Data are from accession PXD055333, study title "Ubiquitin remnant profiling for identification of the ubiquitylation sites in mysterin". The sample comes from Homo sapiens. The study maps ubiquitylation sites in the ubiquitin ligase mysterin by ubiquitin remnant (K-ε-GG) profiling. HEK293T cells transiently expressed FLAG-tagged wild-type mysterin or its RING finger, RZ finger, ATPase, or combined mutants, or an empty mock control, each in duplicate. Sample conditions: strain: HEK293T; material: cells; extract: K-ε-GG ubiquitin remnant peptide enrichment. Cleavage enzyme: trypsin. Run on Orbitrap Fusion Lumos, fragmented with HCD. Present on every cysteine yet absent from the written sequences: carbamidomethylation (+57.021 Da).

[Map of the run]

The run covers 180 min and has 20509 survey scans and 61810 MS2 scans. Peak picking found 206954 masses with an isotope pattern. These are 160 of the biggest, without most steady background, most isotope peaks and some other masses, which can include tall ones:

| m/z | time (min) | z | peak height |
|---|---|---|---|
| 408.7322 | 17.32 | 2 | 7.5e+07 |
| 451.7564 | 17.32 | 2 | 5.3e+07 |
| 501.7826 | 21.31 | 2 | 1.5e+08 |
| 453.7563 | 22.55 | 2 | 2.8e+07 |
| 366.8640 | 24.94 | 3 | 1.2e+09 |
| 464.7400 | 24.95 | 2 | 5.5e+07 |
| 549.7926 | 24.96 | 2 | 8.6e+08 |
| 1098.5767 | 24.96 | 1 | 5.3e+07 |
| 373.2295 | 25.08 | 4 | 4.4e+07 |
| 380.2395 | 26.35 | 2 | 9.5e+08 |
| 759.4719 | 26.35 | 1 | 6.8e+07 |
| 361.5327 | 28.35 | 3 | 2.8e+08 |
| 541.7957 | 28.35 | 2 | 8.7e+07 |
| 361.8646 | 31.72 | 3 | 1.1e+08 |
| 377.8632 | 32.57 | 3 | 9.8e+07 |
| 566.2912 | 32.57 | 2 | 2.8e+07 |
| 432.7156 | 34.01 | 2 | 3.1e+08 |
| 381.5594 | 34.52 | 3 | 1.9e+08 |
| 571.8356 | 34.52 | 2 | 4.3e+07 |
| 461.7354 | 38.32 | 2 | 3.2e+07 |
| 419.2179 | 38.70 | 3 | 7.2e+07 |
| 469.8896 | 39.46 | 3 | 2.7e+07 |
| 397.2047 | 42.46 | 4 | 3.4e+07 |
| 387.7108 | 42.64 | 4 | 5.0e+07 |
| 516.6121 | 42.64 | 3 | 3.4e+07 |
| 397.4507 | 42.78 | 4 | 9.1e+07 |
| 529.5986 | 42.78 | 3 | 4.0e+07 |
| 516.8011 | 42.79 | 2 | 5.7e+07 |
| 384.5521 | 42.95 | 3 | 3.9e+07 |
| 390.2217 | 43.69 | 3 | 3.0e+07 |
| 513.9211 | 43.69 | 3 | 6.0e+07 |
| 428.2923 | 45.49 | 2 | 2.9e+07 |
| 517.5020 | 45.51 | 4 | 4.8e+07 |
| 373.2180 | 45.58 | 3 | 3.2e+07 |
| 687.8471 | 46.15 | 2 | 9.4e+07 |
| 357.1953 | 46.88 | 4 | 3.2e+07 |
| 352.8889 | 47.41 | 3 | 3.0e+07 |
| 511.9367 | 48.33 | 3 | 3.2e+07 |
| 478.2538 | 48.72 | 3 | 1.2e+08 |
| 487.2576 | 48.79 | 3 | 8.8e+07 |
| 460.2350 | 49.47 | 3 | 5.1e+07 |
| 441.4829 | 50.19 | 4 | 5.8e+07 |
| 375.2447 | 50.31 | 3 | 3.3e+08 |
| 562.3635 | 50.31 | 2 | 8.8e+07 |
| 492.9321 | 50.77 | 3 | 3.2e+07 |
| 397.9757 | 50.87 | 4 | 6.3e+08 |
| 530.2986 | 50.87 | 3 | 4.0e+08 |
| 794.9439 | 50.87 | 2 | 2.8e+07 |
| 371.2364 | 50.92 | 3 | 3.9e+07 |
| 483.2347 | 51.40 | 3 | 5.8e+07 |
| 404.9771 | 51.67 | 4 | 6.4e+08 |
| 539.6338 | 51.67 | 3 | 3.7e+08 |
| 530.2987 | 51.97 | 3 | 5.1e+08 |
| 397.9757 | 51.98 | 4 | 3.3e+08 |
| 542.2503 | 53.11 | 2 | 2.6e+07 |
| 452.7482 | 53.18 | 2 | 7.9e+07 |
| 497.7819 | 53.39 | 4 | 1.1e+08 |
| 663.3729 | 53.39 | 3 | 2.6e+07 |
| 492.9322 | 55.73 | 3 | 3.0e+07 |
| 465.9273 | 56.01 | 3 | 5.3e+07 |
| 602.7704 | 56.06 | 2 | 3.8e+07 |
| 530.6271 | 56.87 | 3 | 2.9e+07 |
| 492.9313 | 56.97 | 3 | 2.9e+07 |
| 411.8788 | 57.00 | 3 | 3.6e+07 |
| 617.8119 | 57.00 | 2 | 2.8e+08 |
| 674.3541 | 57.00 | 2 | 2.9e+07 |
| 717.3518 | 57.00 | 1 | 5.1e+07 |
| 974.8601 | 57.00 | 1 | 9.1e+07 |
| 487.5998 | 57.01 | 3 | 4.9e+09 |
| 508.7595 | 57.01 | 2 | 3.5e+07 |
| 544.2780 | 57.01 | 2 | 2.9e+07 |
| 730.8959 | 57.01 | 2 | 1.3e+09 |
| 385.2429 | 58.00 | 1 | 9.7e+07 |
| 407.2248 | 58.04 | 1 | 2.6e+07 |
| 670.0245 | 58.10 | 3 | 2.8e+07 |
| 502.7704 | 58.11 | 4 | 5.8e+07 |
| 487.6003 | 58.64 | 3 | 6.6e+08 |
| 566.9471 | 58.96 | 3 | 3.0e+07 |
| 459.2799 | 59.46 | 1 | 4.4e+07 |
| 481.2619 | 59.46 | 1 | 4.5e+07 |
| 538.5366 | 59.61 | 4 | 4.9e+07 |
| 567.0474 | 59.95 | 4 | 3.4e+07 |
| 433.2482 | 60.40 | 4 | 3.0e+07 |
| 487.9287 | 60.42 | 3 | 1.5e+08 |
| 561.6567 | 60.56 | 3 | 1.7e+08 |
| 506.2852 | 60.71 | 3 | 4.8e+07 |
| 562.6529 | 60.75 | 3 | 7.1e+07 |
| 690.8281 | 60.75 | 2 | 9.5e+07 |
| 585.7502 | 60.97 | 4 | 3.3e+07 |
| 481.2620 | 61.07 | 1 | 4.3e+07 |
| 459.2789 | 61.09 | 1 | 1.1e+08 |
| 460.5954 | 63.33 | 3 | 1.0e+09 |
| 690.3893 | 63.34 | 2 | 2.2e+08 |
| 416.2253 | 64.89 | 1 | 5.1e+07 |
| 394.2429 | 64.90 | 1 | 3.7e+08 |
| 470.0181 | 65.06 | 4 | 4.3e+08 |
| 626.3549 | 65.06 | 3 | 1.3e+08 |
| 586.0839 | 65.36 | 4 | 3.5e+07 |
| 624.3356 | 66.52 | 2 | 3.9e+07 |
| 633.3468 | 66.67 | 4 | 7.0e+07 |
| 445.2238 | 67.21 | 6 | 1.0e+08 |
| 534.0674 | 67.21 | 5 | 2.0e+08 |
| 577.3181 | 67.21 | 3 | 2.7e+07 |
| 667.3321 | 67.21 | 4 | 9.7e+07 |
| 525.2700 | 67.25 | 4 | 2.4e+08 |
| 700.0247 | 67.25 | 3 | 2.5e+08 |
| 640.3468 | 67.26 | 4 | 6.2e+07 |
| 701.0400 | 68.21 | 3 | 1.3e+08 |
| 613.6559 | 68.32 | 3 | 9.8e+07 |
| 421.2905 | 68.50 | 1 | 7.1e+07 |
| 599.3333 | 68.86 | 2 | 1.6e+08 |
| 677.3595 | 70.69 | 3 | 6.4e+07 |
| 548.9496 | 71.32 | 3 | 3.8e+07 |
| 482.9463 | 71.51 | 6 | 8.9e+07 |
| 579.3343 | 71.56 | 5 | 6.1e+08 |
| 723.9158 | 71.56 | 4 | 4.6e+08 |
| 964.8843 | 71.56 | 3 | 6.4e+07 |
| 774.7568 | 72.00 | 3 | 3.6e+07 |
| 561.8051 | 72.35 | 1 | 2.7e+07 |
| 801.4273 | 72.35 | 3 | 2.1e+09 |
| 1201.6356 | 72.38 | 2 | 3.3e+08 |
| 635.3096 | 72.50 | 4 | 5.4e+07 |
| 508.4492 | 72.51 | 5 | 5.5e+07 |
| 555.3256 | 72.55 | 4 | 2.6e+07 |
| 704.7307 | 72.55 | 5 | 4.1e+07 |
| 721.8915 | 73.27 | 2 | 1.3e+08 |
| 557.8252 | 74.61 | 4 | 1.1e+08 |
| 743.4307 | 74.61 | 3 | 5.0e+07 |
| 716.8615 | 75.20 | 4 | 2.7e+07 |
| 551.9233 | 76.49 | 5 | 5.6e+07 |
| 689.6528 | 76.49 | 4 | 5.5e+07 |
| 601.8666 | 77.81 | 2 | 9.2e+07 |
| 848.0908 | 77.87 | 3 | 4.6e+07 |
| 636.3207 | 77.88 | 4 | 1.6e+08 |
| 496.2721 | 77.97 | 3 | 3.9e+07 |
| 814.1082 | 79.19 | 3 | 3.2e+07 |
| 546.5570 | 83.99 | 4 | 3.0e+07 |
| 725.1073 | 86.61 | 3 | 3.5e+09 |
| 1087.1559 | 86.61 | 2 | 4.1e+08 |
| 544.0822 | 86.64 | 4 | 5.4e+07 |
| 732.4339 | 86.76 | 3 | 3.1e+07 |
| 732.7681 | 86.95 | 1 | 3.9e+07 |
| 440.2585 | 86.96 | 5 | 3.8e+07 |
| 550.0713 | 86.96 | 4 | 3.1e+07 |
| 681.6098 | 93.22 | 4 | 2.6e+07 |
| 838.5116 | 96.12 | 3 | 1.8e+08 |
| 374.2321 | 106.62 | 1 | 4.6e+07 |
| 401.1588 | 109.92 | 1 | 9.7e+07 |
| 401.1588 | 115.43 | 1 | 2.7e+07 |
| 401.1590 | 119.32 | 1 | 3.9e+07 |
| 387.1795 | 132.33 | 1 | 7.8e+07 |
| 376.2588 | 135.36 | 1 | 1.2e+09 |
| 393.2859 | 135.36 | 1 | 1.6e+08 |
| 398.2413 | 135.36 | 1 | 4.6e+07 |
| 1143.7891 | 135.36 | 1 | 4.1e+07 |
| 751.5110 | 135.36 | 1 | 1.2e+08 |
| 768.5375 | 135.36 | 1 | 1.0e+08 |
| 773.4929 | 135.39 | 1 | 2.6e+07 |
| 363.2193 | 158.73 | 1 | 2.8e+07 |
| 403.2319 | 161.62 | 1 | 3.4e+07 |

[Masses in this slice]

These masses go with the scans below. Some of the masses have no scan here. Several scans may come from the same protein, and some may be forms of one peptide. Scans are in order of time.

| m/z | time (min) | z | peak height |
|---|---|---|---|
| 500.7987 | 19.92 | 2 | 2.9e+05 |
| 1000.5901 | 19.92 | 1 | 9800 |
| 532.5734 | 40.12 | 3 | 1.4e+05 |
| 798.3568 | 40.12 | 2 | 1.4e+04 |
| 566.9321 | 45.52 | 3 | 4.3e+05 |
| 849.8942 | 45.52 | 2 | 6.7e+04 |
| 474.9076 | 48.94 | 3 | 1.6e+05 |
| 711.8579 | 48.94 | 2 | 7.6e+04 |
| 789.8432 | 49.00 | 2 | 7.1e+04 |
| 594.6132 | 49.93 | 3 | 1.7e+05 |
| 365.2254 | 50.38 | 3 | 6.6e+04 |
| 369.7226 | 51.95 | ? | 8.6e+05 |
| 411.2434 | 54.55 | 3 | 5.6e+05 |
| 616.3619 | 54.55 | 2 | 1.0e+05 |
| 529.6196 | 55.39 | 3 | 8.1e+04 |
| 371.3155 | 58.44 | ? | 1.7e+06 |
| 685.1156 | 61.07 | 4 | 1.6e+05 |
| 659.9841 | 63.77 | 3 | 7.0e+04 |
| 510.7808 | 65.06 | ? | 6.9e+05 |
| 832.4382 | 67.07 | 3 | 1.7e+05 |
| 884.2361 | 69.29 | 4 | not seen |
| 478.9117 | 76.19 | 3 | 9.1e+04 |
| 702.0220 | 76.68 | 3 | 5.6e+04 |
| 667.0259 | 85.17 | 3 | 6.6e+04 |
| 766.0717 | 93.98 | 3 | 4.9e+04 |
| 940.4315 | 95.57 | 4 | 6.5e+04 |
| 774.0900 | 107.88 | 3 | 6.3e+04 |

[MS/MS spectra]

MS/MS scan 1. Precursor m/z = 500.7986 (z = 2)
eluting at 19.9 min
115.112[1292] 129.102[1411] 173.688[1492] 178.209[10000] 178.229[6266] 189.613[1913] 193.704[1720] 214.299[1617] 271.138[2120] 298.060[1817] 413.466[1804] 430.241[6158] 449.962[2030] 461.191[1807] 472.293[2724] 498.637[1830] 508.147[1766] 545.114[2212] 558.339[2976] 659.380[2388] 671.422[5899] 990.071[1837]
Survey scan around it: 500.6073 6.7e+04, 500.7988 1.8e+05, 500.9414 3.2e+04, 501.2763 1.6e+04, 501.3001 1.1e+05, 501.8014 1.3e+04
Explained peaks: 430.241 -> y(4), 558.339 -> y(5), 671.422 -> y(6)
Proposed peptide: KSNLKAPSR
Posterior probability: 90%

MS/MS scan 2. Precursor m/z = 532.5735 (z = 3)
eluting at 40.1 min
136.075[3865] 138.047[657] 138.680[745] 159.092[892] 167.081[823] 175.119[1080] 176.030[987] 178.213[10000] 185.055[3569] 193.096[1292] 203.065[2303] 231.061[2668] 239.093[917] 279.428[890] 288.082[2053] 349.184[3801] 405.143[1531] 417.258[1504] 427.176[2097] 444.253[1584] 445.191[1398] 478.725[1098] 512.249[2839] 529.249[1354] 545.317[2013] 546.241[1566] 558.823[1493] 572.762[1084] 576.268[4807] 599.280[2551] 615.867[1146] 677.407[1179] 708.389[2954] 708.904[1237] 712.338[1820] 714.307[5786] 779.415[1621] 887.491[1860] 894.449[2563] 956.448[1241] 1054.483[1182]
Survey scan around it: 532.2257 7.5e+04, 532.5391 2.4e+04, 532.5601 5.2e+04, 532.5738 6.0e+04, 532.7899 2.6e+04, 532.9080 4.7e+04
Explained peaks: 175.119 -> y(1), 417.258 -> y(2), 545.317 -> y(3), 708.389 -> y(4), 779.415 -> y(5), 894.449 -> y(6), 1054.483 -> y(7), 576.268 -> y(8)(2+), 445.191 -> b(4), 427.176 -> b(4)-H2O, 136.075 -> Y immonium
Proposed peptide: QMGQPCDAYQK(gg)R
Posterior probability: 99%

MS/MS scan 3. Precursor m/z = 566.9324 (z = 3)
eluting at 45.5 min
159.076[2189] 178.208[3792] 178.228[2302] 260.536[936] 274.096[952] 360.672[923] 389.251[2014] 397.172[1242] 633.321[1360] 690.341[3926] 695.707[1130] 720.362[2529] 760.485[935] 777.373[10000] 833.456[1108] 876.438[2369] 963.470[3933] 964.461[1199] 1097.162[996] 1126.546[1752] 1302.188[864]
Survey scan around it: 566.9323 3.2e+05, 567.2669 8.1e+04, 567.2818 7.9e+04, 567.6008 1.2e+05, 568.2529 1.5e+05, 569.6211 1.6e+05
Explained peaks: 389.251 -> y(2), 633.321 -> y(4), 690.341 -> y(5), 777.373 -> y(6), 876.438 -> y(7), 963.470 -> y(8), 1126.546 -> y(9), 159.076 -> b(2)
Proposed peptide: SAEN(deam)GIYSVSGDEK(gg)K
Posterior probability: 90%

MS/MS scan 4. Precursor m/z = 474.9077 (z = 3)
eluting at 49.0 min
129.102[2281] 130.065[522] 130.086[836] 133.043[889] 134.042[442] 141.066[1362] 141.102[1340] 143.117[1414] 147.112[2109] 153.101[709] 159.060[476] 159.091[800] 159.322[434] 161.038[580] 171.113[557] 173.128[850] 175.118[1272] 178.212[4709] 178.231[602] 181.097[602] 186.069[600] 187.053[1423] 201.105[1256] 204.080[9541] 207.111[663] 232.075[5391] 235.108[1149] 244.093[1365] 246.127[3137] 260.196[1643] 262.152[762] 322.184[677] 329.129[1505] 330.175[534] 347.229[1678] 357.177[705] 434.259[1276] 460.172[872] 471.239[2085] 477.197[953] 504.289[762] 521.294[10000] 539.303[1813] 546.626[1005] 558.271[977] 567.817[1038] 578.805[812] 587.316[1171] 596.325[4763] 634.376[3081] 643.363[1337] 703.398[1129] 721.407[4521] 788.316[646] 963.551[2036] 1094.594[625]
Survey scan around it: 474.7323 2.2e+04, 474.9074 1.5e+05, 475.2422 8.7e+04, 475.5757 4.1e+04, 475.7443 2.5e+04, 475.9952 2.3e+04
Explained peaks: 147.112 -> y(1), 260.196 -> y(2), 347.229 -> y(3), 434.259 -> y(4), 521.294 -> y(5), 634.376 -> y(6), 721.407 -> y(7), 963.551 -> y(8), 1094.594 -> y(9), 596.325 -> y(10)(2+), 232.075 -> b(2), 329.129 -> b(3), 460.172 -> b(4), 129.102 -> y(1)-H2O, 130.086 -> y(1)-NH3, 703.398 -> y(7)-H2O, 587.316 -> y(10)-H2O(2+), 133.043 -> a(1), 204.080 -> a(2), 330.175 -> internal-K(gg)S, 471.239 -> internal-PMK(gg), 558.271 -> internal-PMK(gg)S
Proposed peptide: CAPMK(gg)SISSSLK
Posterior probability: 99%

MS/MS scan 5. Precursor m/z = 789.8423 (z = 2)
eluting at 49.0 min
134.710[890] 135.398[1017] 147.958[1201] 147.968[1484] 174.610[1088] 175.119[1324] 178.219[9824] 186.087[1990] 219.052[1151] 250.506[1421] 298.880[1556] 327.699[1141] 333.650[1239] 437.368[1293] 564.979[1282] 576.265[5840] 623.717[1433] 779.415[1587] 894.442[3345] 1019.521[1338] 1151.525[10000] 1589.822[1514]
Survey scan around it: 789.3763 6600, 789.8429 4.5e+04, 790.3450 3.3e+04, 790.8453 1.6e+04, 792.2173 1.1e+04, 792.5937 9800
Relative to scan 2, this peptide measures about 17.03 Da lighter. Recurring here: scan 2's y(1), y(5), y(6) and y(8)(2+).
Explained peaks: 175.119 -> y(1), 779.415 -> y(5), 894.442 -> y(6), 1151.525 -> y(8), 576.265 -> y(8)(2+), 186.087 -> internal-GQ
Proposed peptide: (pyro)-QMGQPCDAYQK(gg)R
Posterior probability: 90%

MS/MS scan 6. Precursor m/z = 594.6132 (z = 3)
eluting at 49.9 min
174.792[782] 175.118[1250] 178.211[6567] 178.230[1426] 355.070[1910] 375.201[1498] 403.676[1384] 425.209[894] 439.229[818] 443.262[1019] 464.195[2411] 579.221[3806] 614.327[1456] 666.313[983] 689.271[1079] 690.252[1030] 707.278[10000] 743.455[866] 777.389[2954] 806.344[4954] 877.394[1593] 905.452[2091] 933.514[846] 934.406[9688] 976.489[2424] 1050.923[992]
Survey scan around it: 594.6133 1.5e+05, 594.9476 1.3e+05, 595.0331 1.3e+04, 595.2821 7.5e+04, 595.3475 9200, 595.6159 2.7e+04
Explained peaks: none
Proposed peptide: none found

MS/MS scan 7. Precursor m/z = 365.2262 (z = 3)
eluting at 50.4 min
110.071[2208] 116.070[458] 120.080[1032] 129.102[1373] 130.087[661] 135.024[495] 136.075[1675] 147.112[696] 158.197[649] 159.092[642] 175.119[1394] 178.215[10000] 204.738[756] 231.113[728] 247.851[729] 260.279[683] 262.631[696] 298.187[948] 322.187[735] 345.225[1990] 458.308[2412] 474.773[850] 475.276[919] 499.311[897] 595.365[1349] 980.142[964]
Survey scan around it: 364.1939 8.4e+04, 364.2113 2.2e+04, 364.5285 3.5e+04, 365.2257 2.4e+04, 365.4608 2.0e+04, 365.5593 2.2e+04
Explained peaks: 175.119 -> y(1), 345.225 -> y(3), 458.308 -> y(4), 595.365 -> y(5), 298.187 -> y(5)(2+), 474.773 -> y(8)-NH3(2+), 322.187 -> internal-ALH, 110.071 -> H immonium, 159.092 -> W immonium, 475.276 -> y(8)-NH3(2+) M+1
Proposed peptide: KWALHIVAR
Posterior probability: 99%

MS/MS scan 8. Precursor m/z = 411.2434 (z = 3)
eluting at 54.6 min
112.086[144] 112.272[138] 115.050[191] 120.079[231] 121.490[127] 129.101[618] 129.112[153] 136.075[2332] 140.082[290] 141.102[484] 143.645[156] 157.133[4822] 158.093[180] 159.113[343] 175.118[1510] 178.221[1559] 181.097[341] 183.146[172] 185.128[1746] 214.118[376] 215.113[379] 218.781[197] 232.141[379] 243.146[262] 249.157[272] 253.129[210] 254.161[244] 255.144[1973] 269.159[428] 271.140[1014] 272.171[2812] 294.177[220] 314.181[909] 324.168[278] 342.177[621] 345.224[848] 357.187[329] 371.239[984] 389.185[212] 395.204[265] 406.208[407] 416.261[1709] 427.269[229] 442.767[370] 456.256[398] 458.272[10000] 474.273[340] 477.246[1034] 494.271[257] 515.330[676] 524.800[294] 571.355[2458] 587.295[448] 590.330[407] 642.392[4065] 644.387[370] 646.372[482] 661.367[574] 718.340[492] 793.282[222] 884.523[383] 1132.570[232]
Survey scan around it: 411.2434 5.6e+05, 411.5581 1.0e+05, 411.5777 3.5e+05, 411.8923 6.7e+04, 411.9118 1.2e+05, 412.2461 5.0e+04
Explained peaks: 175.118 -> y(1), 272.171 -> y(2), 371.239 -> y(3), 458.272 -> y(4), 571.355 -> y(5), 642.392 -> y(6), 884.523 -> y(7), 442.767 -> y(7)(2+), 185.128 -> b(2), 590.330 -> b(4), 661.367 -> b(5), 158.093 -> y(1)-NH3, 254.161 -> y(2)-H2O, 255.144 -> y(2)-NH3, 157.133 -> a(2), 314.181 -> internal-K(gg)A, 406.208 -> internal-YK(gg), 477.246 -> internal-YK(gg)A, 112.086 -> R-NH3 immonium, 129.112 -> R immonium, 136.075 -> Y immonium
Proposed peptide: ALYK(gg)AISVPR
Posterior probability: 99%

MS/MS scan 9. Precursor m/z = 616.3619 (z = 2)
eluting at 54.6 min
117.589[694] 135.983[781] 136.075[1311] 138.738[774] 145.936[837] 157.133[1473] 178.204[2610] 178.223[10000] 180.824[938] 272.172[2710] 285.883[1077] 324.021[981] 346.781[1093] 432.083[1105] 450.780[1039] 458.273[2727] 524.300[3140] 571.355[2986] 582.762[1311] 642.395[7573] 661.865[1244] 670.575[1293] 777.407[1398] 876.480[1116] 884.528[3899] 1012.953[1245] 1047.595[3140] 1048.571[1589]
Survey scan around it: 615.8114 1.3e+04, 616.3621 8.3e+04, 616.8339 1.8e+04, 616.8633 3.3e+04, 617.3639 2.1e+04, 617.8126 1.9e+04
Same neutral mass as scan 8, in a different charge state and at about the same time. Recurring here: that scan's y(2), y(4), y(5), y(6) and y(7).
Explained peaks: 272.172 -> y(2), 458.273 -> y(4), 571.355 -> y(5), 642.395 -> y(6), 884.528 -> y(7), 1047.595 -> y(8), 524.300 -> y(8)(2+), 157.133 -> a(2), 136.075 -> Y immonium
Proposed peptide: ALYK(gg)AISVPR
Posterior probability: 99%

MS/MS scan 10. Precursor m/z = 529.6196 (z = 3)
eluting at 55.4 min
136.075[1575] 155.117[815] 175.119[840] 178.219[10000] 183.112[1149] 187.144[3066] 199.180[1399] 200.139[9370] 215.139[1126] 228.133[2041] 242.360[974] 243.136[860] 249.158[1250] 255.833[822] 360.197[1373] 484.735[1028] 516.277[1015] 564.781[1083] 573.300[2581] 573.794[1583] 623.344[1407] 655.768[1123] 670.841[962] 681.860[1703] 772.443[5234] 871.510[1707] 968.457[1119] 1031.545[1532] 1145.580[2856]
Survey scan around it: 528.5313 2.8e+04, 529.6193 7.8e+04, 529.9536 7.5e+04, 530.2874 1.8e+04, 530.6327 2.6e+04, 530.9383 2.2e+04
Explained peaks: 175.119 -> y(1), 360.197 -> y(3), 772.443 -> y(6), 871.510 -> y(7), 1031.545 -> y(8), 516.277 -> y(8)(2+), 1145.580 -> y(9), 573.300 -> y(9)(2+), 228.133 -> b(2), 564.781 -> y(9)-NH3(2+), 200.139 -> a(2), 187.144 -> internal-IT-CO, 215.139 -> internal-IT
Proposed peptide: NITINCVK(gg)GINAR
Posterior probability: 99%

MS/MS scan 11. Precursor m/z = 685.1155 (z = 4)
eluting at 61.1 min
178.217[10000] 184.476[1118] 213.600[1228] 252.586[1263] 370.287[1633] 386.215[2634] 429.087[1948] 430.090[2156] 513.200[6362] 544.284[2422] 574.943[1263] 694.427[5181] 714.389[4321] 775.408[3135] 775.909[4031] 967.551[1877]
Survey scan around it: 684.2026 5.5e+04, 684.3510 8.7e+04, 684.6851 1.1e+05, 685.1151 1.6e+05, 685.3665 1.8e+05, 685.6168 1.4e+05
Explained peaks: 386.215 -> y(4), 544.284 -> y(6), 714.389 -> y(8), 775.408 -> y(16)(2+), 694.427 -> b(6), 775.909 -> y(16)(2+) M+1
Proposed peptide: K(gg)GPLIAPGPDGAPAK(gg)GDGPVGLGTPGGR
Posterior probability: 35%
Other possibilities: something unlisted - 65%

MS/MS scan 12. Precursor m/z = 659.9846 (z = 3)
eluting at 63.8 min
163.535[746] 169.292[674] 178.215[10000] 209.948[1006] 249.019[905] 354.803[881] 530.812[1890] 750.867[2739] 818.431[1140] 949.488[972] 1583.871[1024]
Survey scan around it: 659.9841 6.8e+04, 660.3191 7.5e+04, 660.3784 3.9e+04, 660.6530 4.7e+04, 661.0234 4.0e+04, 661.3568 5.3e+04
Explained peaks: 818.431 -> y(6), 949.488 -> y(7), 750.867 -> y(12)(2+)
Proposed peptide: ASFATPYGYAMETAK(gg)QK
Posterior probability: 55%
Other possibilities: something unlisted - 45%

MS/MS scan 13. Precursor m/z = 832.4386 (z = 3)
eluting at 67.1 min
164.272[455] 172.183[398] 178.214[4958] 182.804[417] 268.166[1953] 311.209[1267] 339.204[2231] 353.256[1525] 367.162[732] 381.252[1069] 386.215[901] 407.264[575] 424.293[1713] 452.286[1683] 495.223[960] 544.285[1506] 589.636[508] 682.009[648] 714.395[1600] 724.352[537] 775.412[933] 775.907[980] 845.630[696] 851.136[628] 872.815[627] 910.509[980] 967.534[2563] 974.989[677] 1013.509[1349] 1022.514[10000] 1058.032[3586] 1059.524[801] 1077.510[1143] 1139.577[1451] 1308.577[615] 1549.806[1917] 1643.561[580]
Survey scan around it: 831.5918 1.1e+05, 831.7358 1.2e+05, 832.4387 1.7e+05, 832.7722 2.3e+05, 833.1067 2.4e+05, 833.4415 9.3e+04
Explained peaks: 386.215 -> y(4), 544.285 -> y(6), 714.395 -> y(8), 910.509 -> y(10), 967.534 -> y(11), 1139.577 -> y(13), 1549.806 -> y(16), 775.412 -> y(16)(2+), 1022.514 -> y(22)(2+), 1058.032 -> y(23)(2+), 268.166 -> b(3), 381.252 -> b(4), 452.286 -> b(5), 1013.509 -> y(22)-H2O(2+), 353.256 -> a(4), 424.293 -> a(5), 339.204 -> internal-IAPG, 367.162 -> internal-PGPD, 495.223 -> internal-PGPDGA, 775.907 -> y(16)(2+) M+1
Proposed peptide: GPLIAPGPDGAPAK(gg)GDGPVGLGTPGGR
Posterior probability: 90%

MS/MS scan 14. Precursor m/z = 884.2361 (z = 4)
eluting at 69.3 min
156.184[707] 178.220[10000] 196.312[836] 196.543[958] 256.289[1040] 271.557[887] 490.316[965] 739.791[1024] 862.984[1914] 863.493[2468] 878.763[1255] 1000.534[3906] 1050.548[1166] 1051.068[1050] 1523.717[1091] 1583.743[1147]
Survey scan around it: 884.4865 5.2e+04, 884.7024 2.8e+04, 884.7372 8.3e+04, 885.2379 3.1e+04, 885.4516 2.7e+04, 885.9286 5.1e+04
Explained peaks: none
Proposed peptide: unassigned

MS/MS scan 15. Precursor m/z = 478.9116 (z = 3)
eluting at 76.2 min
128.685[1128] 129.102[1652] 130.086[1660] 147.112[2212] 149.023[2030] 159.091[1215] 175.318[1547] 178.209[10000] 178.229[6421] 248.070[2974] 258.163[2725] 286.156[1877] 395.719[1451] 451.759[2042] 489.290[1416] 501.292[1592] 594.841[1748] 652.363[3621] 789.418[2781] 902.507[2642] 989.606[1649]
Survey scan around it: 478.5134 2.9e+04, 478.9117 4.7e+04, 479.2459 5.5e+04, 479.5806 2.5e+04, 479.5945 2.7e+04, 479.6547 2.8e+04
Explained peaks: 147.112 -> y(1), 652.363 -> y(6), 789.418 -> y(7), 902.507 -> y(8), 451.759 -> y(8)(2+), 501.292 -> y(9)(2+), 248.070 -> b(2), 129.102 -> y(1)-H2O, 130.086 -> y(1)-NH3, 159.091 -> W immonium
Proposed peptide: SCWVLHAFSSLK
Posterior probability: 99%

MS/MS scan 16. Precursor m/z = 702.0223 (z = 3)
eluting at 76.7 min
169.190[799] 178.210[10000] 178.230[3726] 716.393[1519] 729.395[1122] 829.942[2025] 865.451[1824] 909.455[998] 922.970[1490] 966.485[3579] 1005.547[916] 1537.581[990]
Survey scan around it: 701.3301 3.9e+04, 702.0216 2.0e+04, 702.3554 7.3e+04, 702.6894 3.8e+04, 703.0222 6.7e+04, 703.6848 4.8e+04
Explained peaks: 829.942 -> y(13)(2+), 865.451 -> y(14)(2+), 922.970 -> y(15)(2+), 966.485 -> y(16)(2+)
Proposed peptide: ATSDADLK(gg)EHMVGIIFSR
Posterior probability: 60%
Other possibilities: something unlisted - 40%

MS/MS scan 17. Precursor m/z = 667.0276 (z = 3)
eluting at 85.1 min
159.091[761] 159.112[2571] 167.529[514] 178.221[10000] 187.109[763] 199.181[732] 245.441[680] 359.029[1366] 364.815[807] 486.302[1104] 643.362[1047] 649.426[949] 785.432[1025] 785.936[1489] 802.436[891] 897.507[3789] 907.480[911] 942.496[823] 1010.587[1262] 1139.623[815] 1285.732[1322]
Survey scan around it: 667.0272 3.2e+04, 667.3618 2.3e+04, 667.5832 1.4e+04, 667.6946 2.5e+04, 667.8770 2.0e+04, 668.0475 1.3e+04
Explained peaks: 897.507 -> y(6), 1010.587 -> y(7), 1285.732 -> y(9), 643.362 -> y(9)(2+), 785.432 -> y(12)(2+), 187.109 -> b(2), 159.112 -> a(2), 159.091 -> W immonium, 785.936 -> y(12)(2+) M+1
Proposed peptide: SVGWGNIFQLPFK(gg)HVR
Posterior probability: 90%

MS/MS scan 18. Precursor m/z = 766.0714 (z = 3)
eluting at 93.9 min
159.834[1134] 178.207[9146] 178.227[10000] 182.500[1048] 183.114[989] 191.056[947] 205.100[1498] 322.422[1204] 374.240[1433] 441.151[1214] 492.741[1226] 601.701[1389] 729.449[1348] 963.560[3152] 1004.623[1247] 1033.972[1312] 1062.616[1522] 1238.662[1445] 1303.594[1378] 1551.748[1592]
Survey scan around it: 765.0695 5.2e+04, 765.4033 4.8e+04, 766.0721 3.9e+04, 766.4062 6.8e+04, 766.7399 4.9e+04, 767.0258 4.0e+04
Explained peaks: 374.240 -> y(4), 729.449 -> y(6), 963.560 -> y(8), 1062.616 -> y(9)
Proposed peptide: AALTFLQDENMVSFIK(gg)GGIK
Posterior probability: 55%
Other possibilities: something unlisted - 45%

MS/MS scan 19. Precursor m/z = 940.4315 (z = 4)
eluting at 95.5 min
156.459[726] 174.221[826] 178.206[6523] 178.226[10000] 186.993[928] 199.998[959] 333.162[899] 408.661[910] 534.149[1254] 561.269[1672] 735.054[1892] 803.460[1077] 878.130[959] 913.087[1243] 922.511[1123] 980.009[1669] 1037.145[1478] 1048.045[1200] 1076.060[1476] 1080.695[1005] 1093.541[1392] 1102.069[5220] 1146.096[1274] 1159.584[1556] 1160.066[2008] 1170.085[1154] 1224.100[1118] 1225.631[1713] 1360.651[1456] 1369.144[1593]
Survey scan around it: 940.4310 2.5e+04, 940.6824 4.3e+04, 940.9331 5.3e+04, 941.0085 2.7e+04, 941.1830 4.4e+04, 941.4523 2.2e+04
Explained peaks: 980.009 -> y(15)(2+), 1102.069 -> y(17)(2+), 735.054 -> y(17)(3+), 1159.584 -> y(18)(2+), 1224.100 -> y(19)(2+), 561.269 -> b(5), 534.149 -> internal-CEED
Proposed peptide: ADFNLADFECEEDPFDNLELK(gg)TIDEKEELR
Posterior probability: 30%
Other possibilities: ADFNLADFECEEDPFDNLELKTIDEK(gg)EELR - 25%; something unlisted - 45%
These differ only in where the modification sits.

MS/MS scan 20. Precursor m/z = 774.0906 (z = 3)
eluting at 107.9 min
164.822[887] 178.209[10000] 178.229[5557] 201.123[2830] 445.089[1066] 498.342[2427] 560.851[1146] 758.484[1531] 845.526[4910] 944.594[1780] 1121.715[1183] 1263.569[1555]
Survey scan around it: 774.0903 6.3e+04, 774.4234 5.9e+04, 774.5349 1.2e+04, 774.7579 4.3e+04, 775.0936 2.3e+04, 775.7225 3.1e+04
Explained peaks: 498.342 -> y(4), 758.484 -> y(6), 845.526 -> y(7), 944.594 -> y(8), 201.123 -> a(2)
Proposed peptide: DIVTESNK(gg)FDLVSFIPLLR
Posterior probability: 90%

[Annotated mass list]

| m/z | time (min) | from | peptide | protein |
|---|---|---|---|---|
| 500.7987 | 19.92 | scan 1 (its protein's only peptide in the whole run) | KSNLKAPSR | IFT57 (rests on one peptide) |
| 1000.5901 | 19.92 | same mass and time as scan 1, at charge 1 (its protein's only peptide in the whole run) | KSNLKAPSR | IFT57 (rests on one peptide) |
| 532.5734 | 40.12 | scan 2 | QMGQPCDAYQK(gg)R | DSP |
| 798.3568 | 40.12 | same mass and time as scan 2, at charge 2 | QMGQPCDAYQK(gg)R | DSP |
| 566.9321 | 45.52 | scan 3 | SAEN(deam)GIYSVSGDEK(gg)K | SLC6A8 |
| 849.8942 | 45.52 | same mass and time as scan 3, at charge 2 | SAEN(deam)GIYSVSGDEK(gg)K | SLC6A8 |
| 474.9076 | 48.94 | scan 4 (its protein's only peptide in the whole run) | CAPMK(gg)SISSSLK | TMEM184B (rests on one peptide) |
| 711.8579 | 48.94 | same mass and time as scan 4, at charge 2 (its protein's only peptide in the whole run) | CAPMK(gg)SISSSLK | TMEM184B (rests on one peptide) |
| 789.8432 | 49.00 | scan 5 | (pyro)-QMGQPCDAYQK(gg)R | DSP |
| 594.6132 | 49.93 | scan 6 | unknown | - |
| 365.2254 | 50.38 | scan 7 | KWALHIVAR | IPO8 |
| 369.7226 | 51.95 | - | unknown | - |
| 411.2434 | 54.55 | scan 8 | ALYK(gg)AISVPR | DSP |
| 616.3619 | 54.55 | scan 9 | ALYK(gg)AISVPR | DSP |
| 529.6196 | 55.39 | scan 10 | NITINCVK(gg)GINAR | MYCBP2 |
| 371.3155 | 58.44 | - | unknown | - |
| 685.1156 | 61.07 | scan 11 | K(gg)GPLIAPGPDGAPAK(gg)GDGPVGLGTPGGR (only a guess) | SLC6A8, if the peptide is right |
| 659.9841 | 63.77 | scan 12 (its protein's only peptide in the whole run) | ASFATPYGYAMETAK(gg)QK (uncertain) | ASMTL, if the peptide is right (rests on one peptide) |
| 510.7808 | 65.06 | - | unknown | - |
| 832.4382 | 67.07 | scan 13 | GPLIAPGPDGAPAK(gg)GDGPVGLGTPGGR | SLC6A8 |
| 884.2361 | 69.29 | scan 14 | unknown | - |
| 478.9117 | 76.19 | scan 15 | SCWVLHAFSSLK | IPO8 |
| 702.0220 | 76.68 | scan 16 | ATSDADLK(gg)EHMVGIIFSR (uncertain) | MYCBP2, if the peptide is right |
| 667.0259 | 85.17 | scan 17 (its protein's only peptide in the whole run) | SVGWGNIFQLPFK(gg)HVR | UNC93B1 (rests on one peptide) |
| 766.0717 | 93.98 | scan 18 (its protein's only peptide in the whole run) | AALTFLQDENMVSFIK(gg)GGIK (uncertain) | TTC39A (or a close relative), if the peptide is right (rests on one peptide) |
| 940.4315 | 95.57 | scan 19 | ADFNLADFECEEDPFDNLELK(gg)TIDEKEELR (only a guess) | UBAP1, if the peptide is right |
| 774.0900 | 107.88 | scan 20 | DIVTESNK(gg)FDLVSFIPLLR | VAC14 |

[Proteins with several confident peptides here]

- Scans 2, 5, 8 and 9: 2 peptides of Desmoplakin (DSP, P15924). These scans cover residues 130-141 and 151-160 of its 2871 residues.
- Scans 3 and 13: 2 peptides of Sodium- and chloride-dependent creatine transporter 1 (SLC6A8, P48029). These scans cover residues 5-46 of its 635 residues. Scan 11 may belong here too.
- Scans 7 and 15: 2 peptides of Importin-8 (IPO8, O15397). These scans cover residues 263-271 and 477-488 of its 1037 residues.